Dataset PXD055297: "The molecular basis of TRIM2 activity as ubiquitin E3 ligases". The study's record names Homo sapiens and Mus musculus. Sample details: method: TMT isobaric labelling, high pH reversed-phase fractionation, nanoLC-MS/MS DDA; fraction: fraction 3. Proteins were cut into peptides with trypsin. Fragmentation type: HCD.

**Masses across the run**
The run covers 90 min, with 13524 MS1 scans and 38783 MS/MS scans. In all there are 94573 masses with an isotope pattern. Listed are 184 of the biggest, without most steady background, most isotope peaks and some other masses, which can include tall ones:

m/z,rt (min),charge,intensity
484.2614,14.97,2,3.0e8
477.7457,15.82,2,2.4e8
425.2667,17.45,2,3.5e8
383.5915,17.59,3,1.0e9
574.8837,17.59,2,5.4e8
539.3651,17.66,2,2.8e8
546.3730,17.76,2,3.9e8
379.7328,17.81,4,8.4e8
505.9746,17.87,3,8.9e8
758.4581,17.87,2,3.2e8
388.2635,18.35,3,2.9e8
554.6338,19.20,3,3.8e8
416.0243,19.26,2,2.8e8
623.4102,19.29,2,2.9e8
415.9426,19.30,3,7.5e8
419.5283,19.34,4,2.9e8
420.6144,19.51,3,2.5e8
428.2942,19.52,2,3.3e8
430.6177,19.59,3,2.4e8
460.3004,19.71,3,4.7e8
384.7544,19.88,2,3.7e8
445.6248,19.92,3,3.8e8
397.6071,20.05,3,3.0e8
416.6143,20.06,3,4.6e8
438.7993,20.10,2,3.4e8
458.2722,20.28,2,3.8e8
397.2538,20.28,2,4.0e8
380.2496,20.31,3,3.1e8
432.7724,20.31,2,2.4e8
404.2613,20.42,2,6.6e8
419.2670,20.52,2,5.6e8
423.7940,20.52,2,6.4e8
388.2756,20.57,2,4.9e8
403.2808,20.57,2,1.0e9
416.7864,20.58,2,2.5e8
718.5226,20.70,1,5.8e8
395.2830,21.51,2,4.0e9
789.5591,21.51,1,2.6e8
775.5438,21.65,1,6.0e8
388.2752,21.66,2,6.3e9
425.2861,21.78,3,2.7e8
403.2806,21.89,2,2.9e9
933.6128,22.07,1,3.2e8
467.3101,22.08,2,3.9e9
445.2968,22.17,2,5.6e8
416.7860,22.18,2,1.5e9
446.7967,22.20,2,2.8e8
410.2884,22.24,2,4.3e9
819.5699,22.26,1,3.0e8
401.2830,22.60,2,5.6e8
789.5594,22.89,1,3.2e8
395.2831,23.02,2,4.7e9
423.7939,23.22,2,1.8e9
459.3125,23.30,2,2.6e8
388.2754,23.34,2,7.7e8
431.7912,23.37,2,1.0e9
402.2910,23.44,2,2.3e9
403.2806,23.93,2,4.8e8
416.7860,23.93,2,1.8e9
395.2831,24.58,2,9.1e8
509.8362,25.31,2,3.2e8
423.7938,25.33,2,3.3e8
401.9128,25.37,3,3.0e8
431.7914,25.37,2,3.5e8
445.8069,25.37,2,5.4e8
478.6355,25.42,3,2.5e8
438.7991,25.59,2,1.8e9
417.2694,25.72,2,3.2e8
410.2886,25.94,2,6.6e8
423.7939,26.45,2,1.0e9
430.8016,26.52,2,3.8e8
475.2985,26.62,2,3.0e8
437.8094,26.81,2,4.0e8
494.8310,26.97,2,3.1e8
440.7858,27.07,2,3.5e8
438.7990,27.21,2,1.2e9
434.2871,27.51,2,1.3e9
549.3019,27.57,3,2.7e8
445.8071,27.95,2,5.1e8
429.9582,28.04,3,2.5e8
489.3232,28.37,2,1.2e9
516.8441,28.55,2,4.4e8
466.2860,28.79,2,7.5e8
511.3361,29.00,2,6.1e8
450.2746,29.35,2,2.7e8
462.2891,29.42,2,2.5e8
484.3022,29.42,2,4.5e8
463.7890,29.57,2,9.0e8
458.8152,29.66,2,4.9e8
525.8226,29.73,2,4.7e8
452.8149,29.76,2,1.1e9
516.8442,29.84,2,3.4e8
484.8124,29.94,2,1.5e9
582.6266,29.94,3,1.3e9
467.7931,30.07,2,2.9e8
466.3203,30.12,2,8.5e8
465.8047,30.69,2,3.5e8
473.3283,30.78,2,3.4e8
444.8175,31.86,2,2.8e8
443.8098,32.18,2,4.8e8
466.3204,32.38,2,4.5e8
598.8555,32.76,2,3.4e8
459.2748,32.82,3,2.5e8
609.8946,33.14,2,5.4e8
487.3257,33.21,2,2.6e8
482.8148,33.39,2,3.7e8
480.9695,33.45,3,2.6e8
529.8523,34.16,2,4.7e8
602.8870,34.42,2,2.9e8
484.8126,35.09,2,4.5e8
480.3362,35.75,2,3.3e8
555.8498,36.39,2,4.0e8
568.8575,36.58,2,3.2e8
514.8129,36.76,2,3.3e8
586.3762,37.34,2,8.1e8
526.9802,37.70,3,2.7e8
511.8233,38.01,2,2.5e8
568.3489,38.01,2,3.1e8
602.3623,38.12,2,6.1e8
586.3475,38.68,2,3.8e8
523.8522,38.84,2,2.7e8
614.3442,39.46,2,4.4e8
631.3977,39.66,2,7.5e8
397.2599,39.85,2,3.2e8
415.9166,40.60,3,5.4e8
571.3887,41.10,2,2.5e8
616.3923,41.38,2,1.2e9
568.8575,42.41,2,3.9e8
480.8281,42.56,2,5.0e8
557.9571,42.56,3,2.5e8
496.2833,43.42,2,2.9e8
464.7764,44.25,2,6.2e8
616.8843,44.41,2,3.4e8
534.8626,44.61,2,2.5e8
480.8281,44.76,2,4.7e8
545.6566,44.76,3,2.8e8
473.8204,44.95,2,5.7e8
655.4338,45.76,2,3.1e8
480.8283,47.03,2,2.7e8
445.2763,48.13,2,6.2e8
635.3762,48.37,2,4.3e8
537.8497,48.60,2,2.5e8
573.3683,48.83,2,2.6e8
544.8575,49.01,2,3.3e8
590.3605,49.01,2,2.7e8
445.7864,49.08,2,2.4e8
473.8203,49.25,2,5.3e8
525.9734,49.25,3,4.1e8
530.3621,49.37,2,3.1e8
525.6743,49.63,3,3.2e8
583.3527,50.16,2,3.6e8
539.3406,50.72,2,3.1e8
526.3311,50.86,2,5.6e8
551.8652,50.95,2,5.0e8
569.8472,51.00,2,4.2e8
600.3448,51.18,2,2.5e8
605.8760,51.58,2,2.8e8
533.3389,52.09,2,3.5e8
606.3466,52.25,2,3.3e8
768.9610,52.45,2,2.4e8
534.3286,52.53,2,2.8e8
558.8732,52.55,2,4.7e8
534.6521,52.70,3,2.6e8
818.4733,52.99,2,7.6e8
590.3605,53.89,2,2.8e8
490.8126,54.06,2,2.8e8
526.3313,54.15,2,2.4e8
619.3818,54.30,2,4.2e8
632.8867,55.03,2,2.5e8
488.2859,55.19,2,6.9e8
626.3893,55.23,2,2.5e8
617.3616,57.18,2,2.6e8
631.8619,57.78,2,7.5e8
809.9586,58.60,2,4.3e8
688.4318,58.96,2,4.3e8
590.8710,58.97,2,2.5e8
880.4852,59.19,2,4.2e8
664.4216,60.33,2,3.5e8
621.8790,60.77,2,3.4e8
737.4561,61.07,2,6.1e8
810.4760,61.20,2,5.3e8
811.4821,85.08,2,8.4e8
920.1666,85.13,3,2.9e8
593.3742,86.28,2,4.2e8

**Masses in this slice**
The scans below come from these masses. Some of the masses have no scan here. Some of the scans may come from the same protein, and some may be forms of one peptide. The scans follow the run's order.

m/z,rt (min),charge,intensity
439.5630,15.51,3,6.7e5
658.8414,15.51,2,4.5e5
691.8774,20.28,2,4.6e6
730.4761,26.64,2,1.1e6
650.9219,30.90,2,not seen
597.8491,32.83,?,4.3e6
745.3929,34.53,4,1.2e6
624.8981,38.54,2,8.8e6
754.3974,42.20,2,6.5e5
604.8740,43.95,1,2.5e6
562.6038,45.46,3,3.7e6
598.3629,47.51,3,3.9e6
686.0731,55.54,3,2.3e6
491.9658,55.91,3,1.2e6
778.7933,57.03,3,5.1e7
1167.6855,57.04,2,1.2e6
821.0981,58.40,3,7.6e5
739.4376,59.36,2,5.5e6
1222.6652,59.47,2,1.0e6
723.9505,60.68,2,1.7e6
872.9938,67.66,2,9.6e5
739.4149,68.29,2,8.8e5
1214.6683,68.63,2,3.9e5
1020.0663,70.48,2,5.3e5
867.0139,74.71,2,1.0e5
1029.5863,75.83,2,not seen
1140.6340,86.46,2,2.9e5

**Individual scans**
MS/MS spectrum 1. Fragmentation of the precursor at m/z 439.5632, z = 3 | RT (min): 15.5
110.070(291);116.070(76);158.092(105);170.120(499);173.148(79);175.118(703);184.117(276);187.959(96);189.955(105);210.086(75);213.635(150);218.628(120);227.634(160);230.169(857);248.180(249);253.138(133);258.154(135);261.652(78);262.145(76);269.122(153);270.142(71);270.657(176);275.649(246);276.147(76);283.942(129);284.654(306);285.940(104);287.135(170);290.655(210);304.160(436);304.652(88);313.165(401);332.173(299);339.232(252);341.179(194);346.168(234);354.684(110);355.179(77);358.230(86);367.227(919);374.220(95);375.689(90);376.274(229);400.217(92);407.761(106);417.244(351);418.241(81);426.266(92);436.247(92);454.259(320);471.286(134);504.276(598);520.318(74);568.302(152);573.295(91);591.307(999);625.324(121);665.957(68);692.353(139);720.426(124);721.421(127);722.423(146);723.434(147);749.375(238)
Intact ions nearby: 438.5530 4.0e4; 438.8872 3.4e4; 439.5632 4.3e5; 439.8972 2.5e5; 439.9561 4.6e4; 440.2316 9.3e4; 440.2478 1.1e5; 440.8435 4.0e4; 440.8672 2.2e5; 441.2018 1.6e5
Peptide: [TMT6plex]-HSNGTSSLER
Confidence: 99%
Other possibilities: none
Peak annotations:
y1: 175.118
y2: 304.160
y3: 417.244
y4: 504.276
y5: 591.307
y6: 692.353
y7: 749.375
b1: 367.227
b1^2: 184.117
b2: 454.259
b2^2: 227.634
b3: 568.302
b3^2: 284.654
b4: 625.324
b4^2: 313.165
y1-17: 158.092
y2-17: 287.135
y3-17: 400.217
y5-18: 573.295
b2-18: 436.247
b2-18^2: 218.628
b3-18^2: 275.649
b4-17^2: 304.652
b5-18^2: 354.684
b5-17^2: 355.179
a1: 339.232
a2: 426.266
immonium H: 110.070
cleaved tag: 230.169

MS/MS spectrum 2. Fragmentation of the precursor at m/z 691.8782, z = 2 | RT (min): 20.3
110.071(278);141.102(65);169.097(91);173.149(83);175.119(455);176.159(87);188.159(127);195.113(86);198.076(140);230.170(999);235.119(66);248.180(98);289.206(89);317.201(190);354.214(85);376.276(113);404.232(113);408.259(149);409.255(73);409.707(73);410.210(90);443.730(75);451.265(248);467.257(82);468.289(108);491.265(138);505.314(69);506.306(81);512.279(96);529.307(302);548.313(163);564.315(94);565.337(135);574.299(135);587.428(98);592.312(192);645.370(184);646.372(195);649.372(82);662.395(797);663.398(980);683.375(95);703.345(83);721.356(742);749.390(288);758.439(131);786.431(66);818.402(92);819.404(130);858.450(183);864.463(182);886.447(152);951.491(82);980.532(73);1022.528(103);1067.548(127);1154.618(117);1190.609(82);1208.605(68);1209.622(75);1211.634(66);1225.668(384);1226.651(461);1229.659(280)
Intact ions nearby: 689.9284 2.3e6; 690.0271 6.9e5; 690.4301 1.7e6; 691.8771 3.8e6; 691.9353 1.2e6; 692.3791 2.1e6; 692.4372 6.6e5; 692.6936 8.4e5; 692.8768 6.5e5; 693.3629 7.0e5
Peptide: [TMT6plex]-SSSTEPPPPVR
Confidence: 99%
Other possibilities: none
Peak annotations:
y1: 175.119
y4: 468.289
y5: 565.337
y6: 662.395
b1: 317.201
b2: 404.232
b3: 491.265
b4: 592.312
b5: 721.356
b6: 818.402
y3-17: 354.214
y4-17: 451.265
y5-17: 548.313
y6-17: 645.370
b4-18: 574.299
b5-18: 703.345
b10-18: 1190.609
a1: 289.206
a4: 564.315
cleaved tag: 230.170

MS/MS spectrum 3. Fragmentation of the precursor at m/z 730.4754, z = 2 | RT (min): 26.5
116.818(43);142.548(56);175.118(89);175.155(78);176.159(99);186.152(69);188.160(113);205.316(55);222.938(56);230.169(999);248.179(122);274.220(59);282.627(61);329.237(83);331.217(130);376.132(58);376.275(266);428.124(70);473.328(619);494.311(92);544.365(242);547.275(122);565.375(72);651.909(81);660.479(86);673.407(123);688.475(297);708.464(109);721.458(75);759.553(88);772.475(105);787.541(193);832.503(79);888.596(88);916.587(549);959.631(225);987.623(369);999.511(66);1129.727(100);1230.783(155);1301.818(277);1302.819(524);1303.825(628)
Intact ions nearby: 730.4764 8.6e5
Peptide: [TMT6plex]-TK[TMT6plex]VEAPK[TMT6plex]
Confidence: 99%
Other possibilities: none
Peak annotations:
y1: 376.275
y2: 473.328
y3: 544.365
y4: 673.407
y5: 772.475
y6: 1129.727
y6^2: 565.375
b1: 331.217
b2: 688.475
b3: 787.541
b4: 916.587
b5: 987.623
b5^2: 494.311
a2: 660.479
a3: 759.553
a4: 888.596
a5: 959.631
cleaved tag: 230.169

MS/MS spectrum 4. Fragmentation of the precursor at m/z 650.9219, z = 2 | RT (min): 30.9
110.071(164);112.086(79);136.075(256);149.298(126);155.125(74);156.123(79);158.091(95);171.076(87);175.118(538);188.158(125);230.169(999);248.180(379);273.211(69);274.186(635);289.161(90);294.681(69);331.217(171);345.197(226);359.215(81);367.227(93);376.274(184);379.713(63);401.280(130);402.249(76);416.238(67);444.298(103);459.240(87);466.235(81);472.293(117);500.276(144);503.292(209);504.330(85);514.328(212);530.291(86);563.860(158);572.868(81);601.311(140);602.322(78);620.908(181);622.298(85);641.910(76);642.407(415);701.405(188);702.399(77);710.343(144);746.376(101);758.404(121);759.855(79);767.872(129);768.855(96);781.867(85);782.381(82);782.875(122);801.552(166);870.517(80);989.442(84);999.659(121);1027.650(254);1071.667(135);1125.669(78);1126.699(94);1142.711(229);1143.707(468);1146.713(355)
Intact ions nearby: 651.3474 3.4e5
Peptide: [TMT6plex]-TLK[TMT6plex]PEVR
Confidence: 85%
Other possibilities: none
Peak annotations:
y1: 175.118
y2: 274.186
y4: 500.276
b1: 331.217
b2: 444.298
b3: 801.552
b5: 1027.650
b5^2: 514.328
b6: 1126.699
b6^2: 563.860
y1-17: 158.091
a5: 999.659
parent-18^2: 641.910
parent-17^2: 642.407
immonium R-17: 112.086
cleaved tag: 230.169

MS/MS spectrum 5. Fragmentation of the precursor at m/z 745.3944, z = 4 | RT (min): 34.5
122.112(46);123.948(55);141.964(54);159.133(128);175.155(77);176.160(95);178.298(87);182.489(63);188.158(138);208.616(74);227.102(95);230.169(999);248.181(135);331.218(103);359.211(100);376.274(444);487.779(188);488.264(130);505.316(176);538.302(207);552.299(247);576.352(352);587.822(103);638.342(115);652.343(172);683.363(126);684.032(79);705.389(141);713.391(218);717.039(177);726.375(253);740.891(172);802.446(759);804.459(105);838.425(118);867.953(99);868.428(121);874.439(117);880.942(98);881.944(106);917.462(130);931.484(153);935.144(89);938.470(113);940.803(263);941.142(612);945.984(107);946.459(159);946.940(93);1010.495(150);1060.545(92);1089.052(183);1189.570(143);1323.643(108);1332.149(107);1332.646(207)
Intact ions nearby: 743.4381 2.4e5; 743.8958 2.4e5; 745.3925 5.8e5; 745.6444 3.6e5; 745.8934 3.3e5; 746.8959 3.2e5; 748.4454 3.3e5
Peptide: [TMT6plex]-EEK[TMT6plex]EEAEEK[TMT6plex]EEEPEAEK[TMT6plex]
Confidence: 99%
Other possibilities: none
Peak annotations:
y1: 376.274
y2: 505.316
y3: 576.352
y4: 705.389
y5: 802.446
y6: 931.484
y7: 1060.545
y8: 1189.570
y12^2: 938.470
b1: 359.211
b4^2: 487.779
b5^2: 552.299
b6^2: 587.822
b7^2: 652.343
b11^3: 683.363
b12^2: 1089.052
b12^3: 726.375
b16^3: 868.428
a1: 331.218
parent-18^4: 740.891
internal EP: 227.102
cleaved tag: 230.169

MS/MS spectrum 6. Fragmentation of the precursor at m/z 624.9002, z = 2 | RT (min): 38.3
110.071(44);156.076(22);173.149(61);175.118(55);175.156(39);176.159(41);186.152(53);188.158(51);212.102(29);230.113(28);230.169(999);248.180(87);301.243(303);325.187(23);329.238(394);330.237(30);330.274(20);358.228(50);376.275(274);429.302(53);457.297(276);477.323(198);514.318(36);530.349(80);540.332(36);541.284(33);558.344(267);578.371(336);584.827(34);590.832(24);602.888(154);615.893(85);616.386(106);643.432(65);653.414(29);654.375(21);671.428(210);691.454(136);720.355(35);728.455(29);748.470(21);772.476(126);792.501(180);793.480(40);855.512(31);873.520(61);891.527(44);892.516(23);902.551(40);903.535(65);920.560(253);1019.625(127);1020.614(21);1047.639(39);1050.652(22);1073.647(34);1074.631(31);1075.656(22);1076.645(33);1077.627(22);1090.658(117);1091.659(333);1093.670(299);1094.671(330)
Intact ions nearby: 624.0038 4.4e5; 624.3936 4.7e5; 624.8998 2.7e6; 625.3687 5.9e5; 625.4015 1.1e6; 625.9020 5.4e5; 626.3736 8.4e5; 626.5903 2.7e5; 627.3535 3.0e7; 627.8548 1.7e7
Peptide: [TMT6plex]-VQTITTK[TMT6plex]
Confidence: 99%
Other possibilities: none
Peak annotations:
y1: 376.275
y2: 477.323
y3: 578.371
y4: 691.454
y5: 792.501
y6: 920.560
b1: 329.238
b2: 457.297
b3: 558.344
b4: 671.428
b5: 772.476
b6: 873.520
y6-18: 902.551
y6-17: 903.535
b3-18: 540.332
b4-18: 653.414
b6-18: 855.512
a1: 301.243
a2: 429.302
a3: 530.349
a4: 643.432
parent-18^2: 615.893
parent-17^2: 616.386
internal QT-18: 212.102
internal QT: 230.113
cleaved tag: 230.169

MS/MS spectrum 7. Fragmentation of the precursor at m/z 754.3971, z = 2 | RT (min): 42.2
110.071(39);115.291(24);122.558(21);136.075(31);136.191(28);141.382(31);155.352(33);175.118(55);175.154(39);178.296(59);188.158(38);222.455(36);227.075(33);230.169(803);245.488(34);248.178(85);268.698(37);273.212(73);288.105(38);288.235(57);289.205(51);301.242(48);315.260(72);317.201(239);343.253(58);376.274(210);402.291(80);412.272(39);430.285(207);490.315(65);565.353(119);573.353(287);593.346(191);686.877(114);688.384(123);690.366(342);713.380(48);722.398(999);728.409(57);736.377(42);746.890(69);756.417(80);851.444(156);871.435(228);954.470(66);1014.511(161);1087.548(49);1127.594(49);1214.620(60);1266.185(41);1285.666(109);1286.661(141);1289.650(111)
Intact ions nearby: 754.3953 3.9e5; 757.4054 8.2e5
Peptide: [TMT6plex]-SLYYDM[Oxidation]NK[TMT6plex]
Confidence: 99%
Other possibilities: none
Peak annotations:
y1: 376.274
y2: 490.315
b1: 317.201
b2: 430.285
b3: 593.346
b5: 871.435
y3-64: 573.353
y5-64: 851.444
y6-64: 1014.511
y7-64: 1127.594
b2-18: 412.272
b6-64: 954.470
a1: 289.205
a2: 402.291
a3: 565.353
parent-64^2: 722.398
immonium Y: 136.075
cleaved tag: 230.169

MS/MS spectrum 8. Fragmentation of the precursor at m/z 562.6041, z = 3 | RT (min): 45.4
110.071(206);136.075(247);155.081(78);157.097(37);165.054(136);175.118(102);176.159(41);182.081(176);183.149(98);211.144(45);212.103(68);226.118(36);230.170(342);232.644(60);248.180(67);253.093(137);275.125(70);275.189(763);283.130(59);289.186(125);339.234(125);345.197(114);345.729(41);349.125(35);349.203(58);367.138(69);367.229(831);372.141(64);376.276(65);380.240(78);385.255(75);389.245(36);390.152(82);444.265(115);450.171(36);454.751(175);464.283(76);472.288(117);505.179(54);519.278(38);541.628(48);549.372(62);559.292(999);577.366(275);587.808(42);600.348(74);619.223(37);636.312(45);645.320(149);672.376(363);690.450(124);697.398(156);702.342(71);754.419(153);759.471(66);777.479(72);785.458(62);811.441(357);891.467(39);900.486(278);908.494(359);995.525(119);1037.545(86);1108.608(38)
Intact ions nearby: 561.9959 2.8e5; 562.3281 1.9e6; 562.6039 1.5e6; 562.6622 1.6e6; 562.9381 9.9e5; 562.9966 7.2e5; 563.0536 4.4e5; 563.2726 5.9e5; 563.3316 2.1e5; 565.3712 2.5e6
Peptide: [TMT6plex]-DVDIIDHHDNTY
Confidence: 99%
Other possibilities: none
Peak annotations:
y1: 182.081
y2: 283.130
b1: 345.197
b2: 444.265
b3: 559.292
b4: 672.376
b5: 785.458
b6: 900.486
b7: 1037.545
b7^2: 519.278
b8^2: 587.808
b9^2: 645.320
b10^2: 702.342
b9-18^2: 636.312
internal HDN: 367.138
internal DHH: 390.152
internal DHHD: 505.179
immonium H: 110.071
immonium Y: 136.075
cleaved tag: 230.170

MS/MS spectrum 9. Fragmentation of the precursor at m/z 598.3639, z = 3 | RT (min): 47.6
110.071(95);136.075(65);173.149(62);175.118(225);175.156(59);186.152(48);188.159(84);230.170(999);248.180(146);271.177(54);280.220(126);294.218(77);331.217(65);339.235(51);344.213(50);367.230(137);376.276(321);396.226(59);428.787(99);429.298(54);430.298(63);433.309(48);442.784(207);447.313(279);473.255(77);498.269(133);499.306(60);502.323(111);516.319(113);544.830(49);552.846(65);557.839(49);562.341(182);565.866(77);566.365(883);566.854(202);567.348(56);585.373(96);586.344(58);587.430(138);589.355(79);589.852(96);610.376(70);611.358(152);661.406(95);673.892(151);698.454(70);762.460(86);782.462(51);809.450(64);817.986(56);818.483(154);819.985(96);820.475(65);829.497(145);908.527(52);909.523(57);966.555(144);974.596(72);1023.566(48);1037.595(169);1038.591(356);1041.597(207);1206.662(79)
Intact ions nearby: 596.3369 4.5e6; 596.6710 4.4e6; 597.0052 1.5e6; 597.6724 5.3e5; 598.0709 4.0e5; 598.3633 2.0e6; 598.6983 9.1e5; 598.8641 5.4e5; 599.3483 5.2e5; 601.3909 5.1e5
Peptide: [TMT6plex]-K[TMT6plex]PAEFTVDAK[TMT6plex]
Confidence: 99%
Other possibilities: none
Peak annotations:
y1: 376.276
y2: 447.313
y3: 562.341
y4: 661.406
y5: 762.460
y6: 909.523
y9: 1206.662
b1: 587.430
b1^2: 294.218
b4^2: 442.784
b5^2: 516.319
b8^2: 673.892
b6-18^2: 557.839
cleaved tag: 230.170

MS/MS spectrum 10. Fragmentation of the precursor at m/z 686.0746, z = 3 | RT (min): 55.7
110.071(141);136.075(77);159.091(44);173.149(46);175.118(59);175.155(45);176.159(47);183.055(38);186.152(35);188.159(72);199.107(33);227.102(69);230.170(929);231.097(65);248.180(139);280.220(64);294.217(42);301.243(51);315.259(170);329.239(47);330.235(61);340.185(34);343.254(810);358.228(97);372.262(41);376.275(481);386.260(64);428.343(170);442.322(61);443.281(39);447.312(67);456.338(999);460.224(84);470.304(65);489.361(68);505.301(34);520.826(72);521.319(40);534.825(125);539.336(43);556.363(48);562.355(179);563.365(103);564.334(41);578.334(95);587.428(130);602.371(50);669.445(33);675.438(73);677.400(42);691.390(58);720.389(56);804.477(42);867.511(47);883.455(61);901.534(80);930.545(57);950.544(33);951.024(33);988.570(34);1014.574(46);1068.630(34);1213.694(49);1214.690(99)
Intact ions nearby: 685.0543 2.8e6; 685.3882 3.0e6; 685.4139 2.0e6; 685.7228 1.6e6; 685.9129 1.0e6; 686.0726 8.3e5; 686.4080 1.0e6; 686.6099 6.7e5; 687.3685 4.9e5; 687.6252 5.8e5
Peptide: [TMT6plex]-K[TMT6plex]PSPAESPELWK[TMT6plex]
Confidence: 99%
Other possibilities: none
Peak annotations:
y1: 376.275
y2: 562.355
y3: 675.438
y4: 804.477
y5: 901.534
y6: 988.570
b1: 587.428
b1^2: 294.217
b3^2: 386.260
b5^2: 470.304
b6^2: 534.825
b9^2: 691.390
internal PEL: 340.185
immonium W: 159.091
cleaved tag: 230.170

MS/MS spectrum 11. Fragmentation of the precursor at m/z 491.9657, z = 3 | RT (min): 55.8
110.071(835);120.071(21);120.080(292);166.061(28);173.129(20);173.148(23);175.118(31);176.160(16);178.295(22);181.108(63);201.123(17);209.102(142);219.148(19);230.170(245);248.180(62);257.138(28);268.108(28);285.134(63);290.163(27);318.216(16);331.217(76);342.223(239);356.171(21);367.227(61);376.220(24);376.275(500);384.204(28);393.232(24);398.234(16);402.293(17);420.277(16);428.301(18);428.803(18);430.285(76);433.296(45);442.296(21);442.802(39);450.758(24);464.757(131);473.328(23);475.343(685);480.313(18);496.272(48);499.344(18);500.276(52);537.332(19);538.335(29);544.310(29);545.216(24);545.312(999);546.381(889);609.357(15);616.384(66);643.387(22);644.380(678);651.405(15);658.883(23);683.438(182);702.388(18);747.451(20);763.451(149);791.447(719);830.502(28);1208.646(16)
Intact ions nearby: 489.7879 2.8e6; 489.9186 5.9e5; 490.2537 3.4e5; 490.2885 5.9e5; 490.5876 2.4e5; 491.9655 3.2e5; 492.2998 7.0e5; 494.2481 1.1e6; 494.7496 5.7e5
Peptide: [TMT6plex]-TVDVFHAVK[TMT6plex]
Confidence: 99%
Other possibilities: none
Peak annotations:
y1: 376.275
y2: 475.343
y3: 546.381
y4: 683.438
y4^2: 342.223
y5: 830.502
b1: 331.217
b2: 430.285
b3: 545.312
b4: 644.380
b5: 791.447
b6^2: 464.757
b7^2: 500.276
a2: 402.293
a4: 616.384
a5: 763.451
internal HA-28: 181.108
internal HA: 209.102
internal FH-28: 257.138
internal FH: 285.134
internal FHA: 356.171
internal VFH: 384.204
immonium H: 110.071
immonium F: 120.080
cleaved tag: 230.170

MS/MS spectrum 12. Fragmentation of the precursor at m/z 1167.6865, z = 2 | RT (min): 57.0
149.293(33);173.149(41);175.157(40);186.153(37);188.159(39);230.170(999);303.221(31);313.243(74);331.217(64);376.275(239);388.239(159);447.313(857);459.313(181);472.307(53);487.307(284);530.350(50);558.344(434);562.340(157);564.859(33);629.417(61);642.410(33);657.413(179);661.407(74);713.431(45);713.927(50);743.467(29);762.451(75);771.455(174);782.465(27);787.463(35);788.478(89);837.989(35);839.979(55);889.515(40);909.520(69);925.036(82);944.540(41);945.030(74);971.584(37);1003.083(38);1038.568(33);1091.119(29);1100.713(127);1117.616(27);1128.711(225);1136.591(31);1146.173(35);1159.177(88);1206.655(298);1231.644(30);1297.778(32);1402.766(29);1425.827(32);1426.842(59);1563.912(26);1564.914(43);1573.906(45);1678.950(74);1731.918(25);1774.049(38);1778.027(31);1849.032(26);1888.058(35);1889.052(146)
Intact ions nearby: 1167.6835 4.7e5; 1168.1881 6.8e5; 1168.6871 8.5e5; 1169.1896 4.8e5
Compared with scan 9, the neutral mass is about 541.29 Da heavier. Shared peaks include that scan's y1, y2, y3, y4, y5, y6 and y9. Moved by the same mass, divided by the ion's charge: scan 9's b1 to 1128.711 (b7 here), b4^2 to 713.431 (b10^2 here), b8^2 to 944.540 (b14^2 here).
Peptide: [TMT6plex]-TGVAVNK[TMT6plex]PAEFTVDAK[TMT6plex]
Confidence: 99%
Other possibilities: none
Peak annotations:
y1: 376.275
y2: 447.313
y3: 562.340
y4: 661.407
y5: 762.451
y6: 909.520
y7: 1038.568
y9: 1206.655
y10: 1563.912
y10^2: 782.465
b1: 331.217
b2: 388.239
b3: 487.307
b4: 558.344
b5: 657.413
b6: 771.455
b7: 1128.711
b10^2: 713.431
b14: 1888.058
b14^2: 944.540
a1: 303.221
a3: 459.313
a4: 530.350
a5: 629.417
a7: 1100.713
parent-17^2: 1159.177
internal NK[TMT6plex]: 472.307
internal AVNK[TMT6plex]: 642.410
cleaved tag: 230.170
b10^2 13C: 713.927
y10 13C: 1564.914

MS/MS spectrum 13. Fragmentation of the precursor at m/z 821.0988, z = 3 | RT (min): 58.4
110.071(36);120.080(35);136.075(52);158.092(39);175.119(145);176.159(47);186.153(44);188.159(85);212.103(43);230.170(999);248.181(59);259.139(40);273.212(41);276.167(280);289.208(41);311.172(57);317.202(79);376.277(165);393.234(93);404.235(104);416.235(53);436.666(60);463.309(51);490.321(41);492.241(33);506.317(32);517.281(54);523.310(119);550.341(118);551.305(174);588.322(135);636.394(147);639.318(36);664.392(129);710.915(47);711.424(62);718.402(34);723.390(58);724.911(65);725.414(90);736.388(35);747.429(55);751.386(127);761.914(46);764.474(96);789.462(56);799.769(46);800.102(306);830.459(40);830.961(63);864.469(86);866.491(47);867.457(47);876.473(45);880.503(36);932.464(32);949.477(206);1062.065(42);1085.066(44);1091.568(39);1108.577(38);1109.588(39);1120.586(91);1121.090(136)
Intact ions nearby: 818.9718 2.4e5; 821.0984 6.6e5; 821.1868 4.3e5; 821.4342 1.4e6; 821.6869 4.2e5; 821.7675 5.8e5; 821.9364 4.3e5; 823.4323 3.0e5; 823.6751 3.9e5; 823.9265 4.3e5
Peptide: [TMT6plex]-SSFIM[Oxidation]ESQK[TMT6plex]PNVFSETR
Confidence: 99%
Other possibilities: none
Peak annotations:
y1: 175.119
y2: 276.167
y4: 492.241
y5: 639.318
y8: 949.477
b1: 317.202
b2: 404.235
b3: 551.305
b4: 664.392
y1-17: 158.092
y2-17: 259.139
y8-17: 932.464
b5-64: 747.429
b6-64: 876.473
b15-17^2: 1085.066
a1: 289.208
a3: 523.310
a4: 636.394
parent-64^3: 799.769
internal PNV: 311.172
immonium F: 120.080
cleaved tag: 230.170

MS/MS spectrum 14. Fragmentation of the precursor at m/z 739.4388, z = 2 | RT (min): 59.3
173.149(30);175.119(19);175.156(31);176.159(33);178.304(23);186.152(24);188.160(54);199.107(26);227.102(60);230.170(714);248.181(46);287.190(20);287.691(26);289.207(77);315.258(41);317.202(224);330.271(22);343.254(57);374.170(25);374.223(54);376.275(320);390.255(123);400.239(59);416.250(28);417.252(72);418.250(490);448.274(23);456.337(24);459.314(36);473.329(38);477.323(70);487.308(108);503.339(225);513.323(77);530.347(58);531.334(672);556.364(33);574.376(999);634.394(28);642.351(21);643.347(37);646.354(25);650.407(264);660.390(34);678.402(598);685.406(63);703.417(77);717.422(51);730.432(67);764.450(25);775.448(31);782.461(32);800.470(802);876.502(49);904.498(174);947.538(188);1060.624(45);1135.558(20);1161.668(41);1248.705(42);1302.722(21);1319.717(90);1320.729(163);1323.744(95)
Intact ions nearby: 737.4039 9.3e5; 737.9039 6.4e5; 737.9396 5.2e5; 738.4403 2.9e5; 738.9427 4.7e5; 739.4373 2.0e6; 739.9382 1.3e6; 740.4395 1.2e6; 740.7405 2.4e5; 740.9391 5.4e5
Peptide: [TMT6plex]-STLFPEPTK[TMT6plex]
Confidence: 99%
Other possibilities: none
Peak annotations:
y1: 376.275
y2: 477.323
y3: 574.376
y4: 703.417
y5: 800.470
y6: 947.538
y7: 1060.624
y8: 1161.668
b1: 317.202
b2: 418.250
b3: 531.334
b4: 678.402
b5: 775.448
b6: 904.498
y2-18: 459.314
y3-18: 556.364
y4-18: 685.406
y5-18: 782.461
b2-18: 400.239
b3-18: 513.323
b4-18: 660.390
a1: 289.207
a2: 390.255
a3: 503.339
a4: 650.407
a6: 876.502
parent-18^2: 730.432
internal PT: 199.107
internal PE: 227.102
internal FPE: 374.170
cleaved tag: 230.170

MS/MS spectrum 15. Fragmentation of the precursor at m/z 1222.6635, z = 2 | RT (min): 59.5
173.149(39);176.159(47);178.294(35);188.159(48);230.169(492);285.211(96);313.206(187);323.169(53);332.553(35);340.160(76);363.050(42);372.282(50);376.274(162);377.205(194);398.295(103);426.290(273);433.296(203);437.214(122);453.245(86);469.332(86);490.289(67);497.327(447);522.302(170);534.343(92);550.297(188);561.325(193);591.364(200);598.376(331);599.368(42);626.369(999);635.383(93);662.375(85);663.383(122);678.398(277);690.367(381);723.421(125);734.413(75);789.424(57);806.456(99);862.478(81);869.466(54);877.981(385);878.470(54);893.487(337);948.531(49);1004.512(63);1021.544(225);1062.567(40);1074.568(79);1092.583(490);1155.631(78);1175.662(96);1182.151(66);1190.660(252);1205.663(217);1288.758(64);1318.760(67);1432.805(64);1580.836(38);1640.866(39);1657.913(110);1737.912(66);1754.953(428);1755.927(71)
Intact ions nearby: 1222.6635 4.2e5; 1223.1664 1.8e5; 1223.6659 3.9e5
Peptide: [TMT6plex]-M[Oxidation]LAEPPQNLIAQSQSGTGK[TMT6plex]
Confidence: 99%
Other possibilities: none
Peak annotations:
y1: 376.274
y2: 433.296
y3: 534.343
y4: 591.364
y5: 678.398
y6: 806.456
y7: 893.487
y8: 1021.544
y9: 1092.583
y10: 1205.663
y11: 1318.760
y12: 1432.805
y14: 1657.913
y15: 1754.953
y15^2: 877.981
b1: 377.205
b2: 490.289
b3: 561.325
b4: 690.367
y6-17: 789.424
y8-17: 1004.512
y9-18: 1074.568
y14-17: 1640.866
y15-17^2: 869.466
b2-64: 426.290
b3-64: 497.327
b4-64: 626.369
b5-64: 723.421
b7-64: 948.531
b9-64: 1175.662
a4: 662.375
parent-64^2: 1190.660
internal PPQ: 323.169
internal PQN: 340.160
internal PPQN: 437.214
internal PQNL: 453.245
internal PPQNL: 550.297
internal PPQNLI: 663.383
cleaved tag: 230.169

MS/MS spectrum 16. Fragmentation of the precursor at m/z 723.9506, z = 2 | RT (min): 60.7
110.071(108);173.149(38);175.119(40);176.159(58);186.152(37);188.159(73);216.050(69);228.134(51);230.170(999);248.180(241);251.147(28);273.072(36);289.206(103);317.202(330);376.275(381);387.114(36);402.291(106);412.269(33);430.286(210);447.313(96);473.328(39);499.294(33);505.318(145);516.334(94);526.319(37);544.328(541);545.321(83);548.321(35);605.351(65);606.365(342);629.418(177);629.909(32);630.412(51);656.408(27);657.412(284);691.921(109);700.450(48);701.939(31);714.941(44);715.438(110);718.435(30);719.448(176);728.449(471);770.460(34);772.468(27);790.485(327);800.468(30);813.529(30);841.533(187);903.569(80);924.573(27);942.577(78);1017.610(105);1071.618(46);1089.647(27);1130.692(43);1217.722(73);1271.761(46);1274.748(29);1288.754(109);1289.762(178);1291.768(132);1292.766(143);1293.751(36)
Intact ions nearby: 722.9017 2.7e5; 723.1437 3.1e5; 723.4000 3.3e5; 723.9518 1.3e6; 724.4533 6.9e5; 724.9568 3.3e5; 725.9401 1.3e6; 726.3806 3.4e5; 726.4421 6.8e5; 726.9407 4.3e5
Peptide: [TMT6plex]-SLNIAITEK[TMT6plex]
Confidence: 99%
Other possibilities: none
Peak annotations:
y1: 376.275
y2: 505.318
y3: 606.365
y4: 719.448
y5: 790.485
y6: 903.569
y7: 1017.610
y8: 1130.692
b1: 317.202
b2: 430.286
b3: 544.328
b4: 657.412
b5: 728.449
b6: 841.533
b7: 942.577
b8: 1071.618
y5-18: 772.468
b3-18: 526.319
b7-18: 924.573
a1: 289.206
a2: 402.291
a3: 516.334
a4: 629.418
a5: 700.450
parent-18^2: 714.941
parent-17^2: 715.438
internal LN: 228.134
cleaved tag: 230.170

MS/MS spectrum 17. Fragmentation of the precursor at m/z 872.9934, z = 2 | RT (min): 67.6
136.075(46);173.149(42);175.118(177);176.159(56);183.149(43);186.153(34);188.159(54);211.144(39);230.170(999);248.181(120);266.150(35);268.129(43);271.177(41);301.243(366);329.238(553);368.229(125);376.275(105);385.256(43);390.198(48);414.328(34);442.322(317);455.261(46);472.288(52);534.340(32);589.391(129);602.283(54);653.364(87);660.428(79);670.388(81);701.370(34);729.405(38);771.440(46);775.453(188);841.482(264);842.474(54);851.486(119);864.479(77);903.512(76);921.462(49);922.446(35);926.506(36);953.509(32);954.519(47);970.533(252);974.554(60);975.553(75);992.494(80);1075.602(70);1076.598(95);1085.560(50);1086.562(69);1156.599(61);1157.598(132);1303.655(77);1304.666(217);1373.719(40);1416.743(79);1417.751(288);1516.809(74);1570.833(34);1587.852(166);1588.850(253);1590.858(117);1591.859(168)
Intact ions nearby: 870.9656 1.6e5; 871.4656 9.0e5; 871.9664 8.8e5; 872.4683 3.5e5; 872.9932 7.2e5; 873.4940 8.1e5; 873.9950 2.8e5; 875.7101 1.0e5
Peptide: [TMT6plex]-VLFADQATPTSPIR
Confidence: 99%
Other possibilities: none
Peak annotations:
y1: 175.118
y3: 385.256
y4: 472.288
y6: 670.388
y7: 771.440
y8: 842.474
y9: 970.533
y10: 1085.560
y11: 1156.599
y12: 1303.655
y13: 1416.743
b1: 329.238
b2: 442.322
b3: 589.391
b4: 660.428
b5: 775.453
b6: 903.512
b7: 974.554
b8: 1075.602
y2-17: 271.177
y3-17: 368.229
y4-17: 455.261
y6-17: 653.364
y9-17: 953.509
a1: 301.243
a2: 414.328
parent-17^2: 864.479
internal PI-28: 183.149
internal PI: 211.144
cleaved tag: 230.170

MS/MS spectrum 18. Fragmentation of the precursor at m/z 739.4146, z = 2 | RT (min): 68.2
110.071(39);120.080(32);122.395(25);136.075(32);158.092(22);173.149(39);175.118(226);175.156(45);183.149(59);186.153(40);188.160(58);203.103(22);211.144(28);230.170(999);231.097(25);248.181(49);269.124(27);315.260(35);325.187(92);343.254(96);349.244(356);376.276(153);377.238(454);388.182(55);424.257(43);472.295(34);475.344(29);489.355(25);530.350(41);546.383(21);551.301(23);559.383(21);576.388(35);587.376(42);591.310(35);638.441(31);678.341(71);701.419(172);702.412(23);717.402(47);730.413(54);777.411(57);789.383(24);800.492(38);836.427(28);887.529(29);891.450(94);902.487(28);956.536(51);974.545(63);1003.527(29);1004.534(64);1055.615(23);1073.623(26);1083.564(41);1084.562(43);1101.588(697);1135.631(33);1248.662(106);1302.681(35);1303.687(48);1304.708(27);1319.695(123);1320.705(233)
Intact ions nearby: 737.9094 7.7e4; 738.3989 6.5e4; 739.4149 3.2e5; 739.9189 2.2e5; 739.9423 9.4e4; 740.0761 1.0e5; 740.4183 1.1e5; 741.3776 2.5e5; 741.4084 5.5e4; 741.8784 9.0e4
Peptide: [TMT6plex]-FPLNVSSVTER
Confidence: 99%
Other possibilities: none
Peak annotations:
y1: 175.118
y5: 591.310
y6: 678.341
y7: 777.411
y8: 891.450
y9: 1004.534
y10: 1101.588
y10^2: 551.301
b1: 377.238
b3: 587.376
b4: 701.419
b5: 800.492
b6: 887.529
b7: 974.545
b8: 1073.623
y1-17: 158.092
y3-17: 388.182
y10-18: 1083.564
y10-17: 1084.562
b7-18: 956.536
b8-18: 1055.615
a1: 349.244
a3: 559.383
parent-18^2: 730.413
internal PL-28: 183.149
internal TE-28: 203.103
internal PL: 211.144
internal TE: 231.097
internal PLN: 325.187
internal PLNV: 424.257
immonium F: 120.080
cleaved tag: 230.170

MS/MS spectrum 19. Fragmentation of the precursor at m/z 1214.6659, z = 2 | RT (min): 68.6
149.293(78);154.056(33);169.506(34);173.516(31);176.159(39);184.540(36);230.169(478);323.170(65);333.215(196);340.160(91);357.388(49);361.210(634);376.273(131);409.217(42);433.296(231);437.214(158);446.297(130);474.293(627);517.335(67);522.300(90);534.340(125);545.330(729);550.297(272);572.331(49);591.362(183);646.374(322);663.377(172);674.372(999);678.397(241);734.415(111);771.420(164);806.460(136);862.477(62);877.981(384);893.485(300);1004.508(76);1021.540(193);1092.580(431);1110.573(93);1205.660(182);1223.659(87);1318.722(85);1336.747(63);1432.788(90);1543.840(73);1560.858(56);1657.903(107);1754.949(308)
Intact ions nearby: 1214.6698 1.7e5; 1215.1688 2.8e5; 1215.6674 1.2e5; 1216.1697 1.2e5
Compared with scan 15, the neutral mass is about 16.00 Da lighter. Shared peaks include scan 15's y7, y8, y9, y10, y12, y14, y15 and y15^2. Moved by the same mass: that scan's b1 to 361.210, b2 to 474.293, b3 to 545.330, b4 to 674.372.
Peptide: [TMT6plex]-MLAEPPQNLIAQSQSGTGK[TMT6plex]
Confidence: 99%
Other possibilities: none
Peak annotations:
y1: 376.273
y2: 433.296
y3: 534.340
y4: 591.362
y5: 678.397
y6: 806.460
y7: 893.485
y8: 1021.540
y9: 1092.580
y10: 1205.660
y12: 1432.788
y13: 1560.858
y14: 1657.903
y15: 1754.949
y15^2: 877.981
b1: 361.210
b2: 474.293
b3: 545.330
b4: 674.372
b5: 771.420
b8: 1110.573
b9: 1223.659
b10: 1336.747
y8-17: 1004.508
b10-18: 1318.722
a1: 333.215
a2: 446.297
a3: 517.335
a4: 646.374
internal PPQ: 323.170
internal PQN: 340.160
internal PPQN: 437.214
internal PPQNL: 550.297
internal PPQNLI: 663.377
cleaved tag: 230.169

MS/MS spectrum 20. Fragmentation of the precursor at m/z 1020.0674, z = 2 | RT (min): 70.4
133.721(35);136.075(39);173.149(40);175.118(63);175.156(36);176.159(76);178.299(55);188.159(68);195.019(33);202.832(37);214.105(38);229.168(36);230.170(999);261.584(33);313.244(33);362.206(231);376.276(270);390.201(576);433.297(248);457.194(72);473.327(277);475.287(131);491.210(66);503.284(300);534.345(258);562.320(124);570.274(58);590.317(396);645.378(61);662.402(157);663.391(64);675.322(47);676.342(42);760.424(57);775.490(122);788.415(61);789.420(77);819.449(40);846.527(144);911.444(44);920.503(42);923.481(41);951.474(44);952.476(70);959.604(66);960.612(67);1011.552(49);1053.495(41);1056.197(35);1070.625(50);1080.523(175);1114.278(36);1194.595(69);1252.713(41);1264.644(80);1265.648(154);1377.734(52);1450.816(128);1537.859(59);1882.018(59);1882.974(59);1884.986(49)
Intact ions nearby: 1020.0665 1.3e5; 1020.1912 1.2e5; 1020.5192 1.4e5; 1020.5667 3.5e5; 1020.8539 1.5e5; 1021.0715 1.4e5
Peptide: [TMT6plex]-C[Carbamidomethyl]LSPTYELALQTGK[TMT6plex]
Confidence: 99%
Other possibilities: none
Peak annotations:
y1: 376.276
y2: 433.297
y3: 534.345
y4: 662.402
y5: 775.490
y6: 846.527
y7: 959.604
b1: 390.201
b2: 503.284
b3: 590.317
b5: 788.415
b6: 951.474
b7: 1080.523
b9: 1264.644
b10: 1377.734
y4-17: 645.378
a1: 362.206
a2: 475.287
a3: 562.320
a5: 760.424
a6: 923.481
parent-17^2: 1011.552
internal PTYE: 491.210
immonium Y: 136.075
cleaved tag: 230.170
y7 13C: 960.612

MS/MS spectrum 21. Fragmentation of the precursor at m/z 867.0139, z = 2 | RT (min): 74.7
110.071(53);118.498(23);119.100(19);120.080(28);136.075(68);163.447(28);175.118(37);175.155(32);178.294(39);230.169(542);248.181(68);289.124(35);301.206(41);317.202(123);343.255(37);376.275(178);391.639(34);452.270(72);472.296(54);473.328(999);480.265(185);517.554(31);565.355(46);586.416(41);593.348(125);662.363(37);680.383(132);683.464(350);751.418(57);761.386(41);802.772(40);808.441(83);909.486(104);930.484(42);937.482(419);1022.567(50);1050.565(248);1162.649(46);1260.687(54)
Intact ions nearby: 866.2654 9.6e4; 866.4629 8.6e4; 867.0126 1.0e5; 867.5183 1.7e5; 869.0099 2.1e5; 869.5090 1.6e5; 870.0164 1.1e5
Peptide: [TMT6plex]-SYLSAGEIPLPK[TMT6plex]
Confidence: 99%
Other possibilities: none
Peak annotations:
y1: 376.275
y2: 473.328
y3: 586.416
y4: 683.464
b1: 317.202
b2: 480.265
b3: 593.348
b4: 680.383
b5: 751.418
b6: 808.441
b7: 937.482
b8: 1050.565
a2: 452.270
a3: 565.355
a7: 909.486
a8: 1022.567
immonium Y: 136.075
cleaved tag: 230.169

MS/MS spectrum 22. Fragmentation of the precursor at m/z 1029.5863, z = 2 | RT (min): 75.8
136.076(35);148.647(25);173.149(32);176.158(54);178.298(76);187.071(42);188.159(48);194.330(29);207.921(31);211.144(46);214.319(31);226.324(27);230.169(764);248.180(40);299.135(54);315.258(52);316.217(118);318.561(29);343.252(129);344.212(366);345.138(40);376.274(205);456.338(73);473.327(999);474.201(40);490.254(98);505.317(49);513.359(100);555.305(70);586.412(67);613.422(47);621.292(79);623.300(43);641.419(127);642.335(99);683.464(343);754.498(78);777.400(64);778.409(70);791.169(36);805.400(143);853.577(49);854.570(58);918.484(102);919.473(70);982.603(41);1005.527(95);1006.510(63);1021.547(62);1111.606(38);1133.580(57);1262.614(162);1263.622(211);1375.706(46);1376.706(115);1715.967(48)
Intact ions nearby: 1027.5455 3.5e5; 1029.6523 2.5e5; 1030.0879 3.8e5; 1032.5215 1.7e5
Compared with scan 21, this peptide measures about 325.14 Da heavier. Shared peaks include scan 21's y1, y2, y3 and y4. Moved by the same mass: that scan's b1 to 642.335 (b4 here), b2 to 805.400 (b5 here), b3 to 918.484 (b6 here), b4 to 1005.527 (b7 here), b6 to 1133.580 (b9 here).
Peptide: [TMT6plex]-NPNSYLSAGEIPLPK[TMT6plex]
Confidence: 99%
Other possibilities: none
Peak annotations:
y1: 376.274
y2: 473.327
y3: 586.412
y4: 683.464
y7: 982.603
b1: 344.212
b3: 555.305
b4: 642.335
b5: 805.400
b6: 918.484
b7: 1005.527
b9: 1133.580
b10: 1262.614
b11: 1375.706
a1: 316.217
internal GE: 187.071
internal IP: 211.144
internal PNS: 299.135
internal SAGE: 345.138
immonium Y: 136.076
cleaved tag: 230.169
b10 13C: 1263.622

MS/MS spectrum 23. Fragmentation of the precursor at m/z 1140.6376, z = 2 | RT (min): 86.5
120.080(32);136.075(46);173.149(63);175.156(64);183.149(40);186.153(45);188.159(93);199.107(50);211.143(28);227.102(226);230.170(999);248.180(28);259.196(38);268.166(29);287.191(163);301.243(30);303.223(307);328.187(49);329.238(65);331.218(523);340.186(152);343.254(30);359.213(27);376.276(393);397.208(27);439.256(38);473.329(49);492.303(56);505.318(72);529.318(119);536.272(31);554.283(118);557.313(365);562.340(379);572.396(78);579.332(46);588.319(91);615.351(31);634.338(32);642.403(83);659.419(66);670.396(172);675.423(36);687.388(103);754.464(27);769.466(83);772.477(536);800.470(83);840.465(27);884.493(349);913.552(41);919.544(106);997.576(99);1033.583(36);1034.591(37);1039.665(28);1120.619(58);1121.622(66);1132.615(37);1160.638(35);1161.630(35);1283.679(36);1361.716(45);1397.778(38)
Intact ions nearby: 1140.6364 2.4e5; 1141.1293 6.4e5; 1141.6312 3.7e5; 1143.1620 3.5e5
Peptide: [TMT6plex]-TPEIVDLYSNFPIGEK[TMT6plex]
Confidence: 90%
Other possibilities: none
Peak annotations:
y1: 376.276
y2: 505.318
y3: 562.340
y4: 675.423
y5: 772.477
y6: 919.544
y7: 1033.583
y8: 1120.619
y9: 1283.679
b1: 331.218
b3: 557.313
b4: 670.396
b5: 769.466
b6: 884.493
b7: 997.576
b8: 1160.638
b10: 1361.716
y5-18: 754.464
a1: 303.223
a3: 529.318
a4: 642.403
internal PI-28: 183.149
internal PE-28: 199.107
internal PI: 211.143
internal PE: 227.102
internal PIG: 268.166
internal IVD: 328.187
internal PEI: 340.186
internal PIGE: 397.208
internal PEIV: 439.256
internal PEIVD: 554.283
immonium F: 120.080
immonium Y: 136.075
cleaved tag: 230.170
y7 13C: 1034.591
y8 13C: 1121.622

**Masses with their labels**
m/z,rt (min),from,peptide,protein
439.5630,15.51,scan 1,[TMT6plex]-HSNGTSSLER,Dnmt3b
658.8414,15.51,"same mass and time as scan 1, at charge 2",[TMT6plex]-HSNGTSSLER,Dnmt3b
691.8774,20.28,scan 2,[TMT6plex]-SSSTEPPPPVR,Cpsf7
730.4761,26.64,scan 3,[TMT6plex]-TK[TMT6plex]VEAPK[TMT6plex],Nefm
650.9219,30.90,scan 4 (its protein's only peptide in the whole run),[TMT6plex]-TLK[TMT6plex]PEVR,Pias4 (rests on one peptide)
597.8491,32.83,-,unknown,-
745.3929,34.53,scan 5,[TMT6plex]-EEK[TMT6plex]EEAEEK[TMT6plex]EEEPEAEK[TMT6plex],Nefm
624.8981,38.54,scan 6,[TMT6plex]-VQTITTK[TMT6plex],Dnmt3b (or a close relative)
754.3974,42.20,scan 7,[TMT6plex]-SLYYDM[Oxidation]NK[TMT6plex],Ptprm
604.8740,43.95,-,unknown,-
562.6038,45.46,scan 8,[TMT6plex]-DVDIIDHHDNTY,Flna
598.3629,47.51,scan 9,[TMT6plex]-K[TMT6plex]PAEFTVDAK[TMT6plex],Flna
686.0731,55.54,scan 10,[TMT6plex]-K[TMT6plex]PSPAESPELWK[TMT6plex],Champ1
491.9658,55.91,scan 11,[TMT6plex]-TVDVFHAVK[TMT6plex],Ptprm
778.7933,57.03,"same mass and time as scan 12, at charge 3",[TMT6plex]-TGVAVNK[TMT6plex]PAEFTVDAK[TMT6plex],Flna
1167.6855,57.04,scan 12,[TMT6plex]-TGVAVNK[TMT6plex]PAEFTVDAK[TMT6plex],Flna
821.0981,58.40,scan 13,[TMT6plex]-SSFIM[Oxidation]ESQK[TMT6plex]PNVFSETR,Champ1
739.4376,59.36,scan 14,[TMT6plex]-STLFPEPTK[TMT6plex],Champ1
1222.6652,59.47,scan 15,[TMT6plex]-M[Oxidation]LAEPPQNLIAQSQSGTGK[TMT6plex],Ddx19a (or a close relative)
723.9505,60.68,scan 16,[TMT6plex]-SLNIAITEK[TMT6plex],Gpr107
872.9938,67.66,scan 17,[TMT6plex]-VLFADQATPTSPIR,Flna
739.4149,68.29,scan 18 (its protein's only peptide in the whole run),[TMT6plex]-FPLNVSSVTER,Alkbh1 (rests on one peptide)
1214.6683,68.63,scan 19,[TMT6plex]-MLAEPPQNLIAQSQSGTGK[TMT6plex],Ddx19a (or a close relative)
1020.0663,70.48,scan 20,[TMT6plex]-C[Carbamidomethyl]LSPTYELALQTGK[TMT6plex],Ddx19a (or a close relative)
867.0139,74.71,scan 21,[TMT6plex]-SYLSAGEIPLPK[TMT6plex],Gpr107
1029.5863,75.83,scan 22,[TMT6plex]-NPNSYLSAGEIPLPK[TMT6plex],Gpr107
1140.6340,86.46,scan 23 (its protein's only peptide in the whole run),[TMT6plex]-TPEIVDLYSNFPIGEK[TMT6plex],Gak (rests on one peptide)

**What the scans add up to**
- Scans 1 and 6: 2 peptides of DNA (cytosine-5)-methyltransferase 3B (Dnmt3b, O88509). These scans cover residues 123-132 and 777-783 of its 859 residues. 1 of the peptides could also come from a close relative.
- Scans 3 and 5: 2 peptides of Neurofilament medium polypeptide (Nefm, P08553). These scans cover residues 438-444 and 485-501 of its 848 residues.
- Scans 7 and 11: 2 peptides of Receptor-type tyrosine-protein phosphatase mu (Ptprm, P28828). These scans cover residues 1169-1176 and 1414-1422 of its 1452 residues.
- Scans 8, 9, 12 and 17: 4 peptides of Filamin-A (Flna, Q8BTM8). These scans cover residues 685-700, 850-863 and 922-933 of its 2647 residues.
- Scans 10, 13 and 14: 3 peptides of Chromosome alignment-maintaining phosphoprotein 1 (Champ1, Q8K327). These scans cover residues 270-281, 471-487 and 518-526 of its 802 residues.
- Scans 15, 19 and 20: 2 peptides of ATP-dependent RNA helicase DDX19A (Ddx19a, Q61655). These scans cover residues 125-143 and 166-179 of its 478 residues. Each could also come from a close relative.
- Scans 16, 21 and 22: 3 peptides of Protein GPR107 (Gpr107, Q8BUV8). These scans cover residues 240-263 of its 551 residues.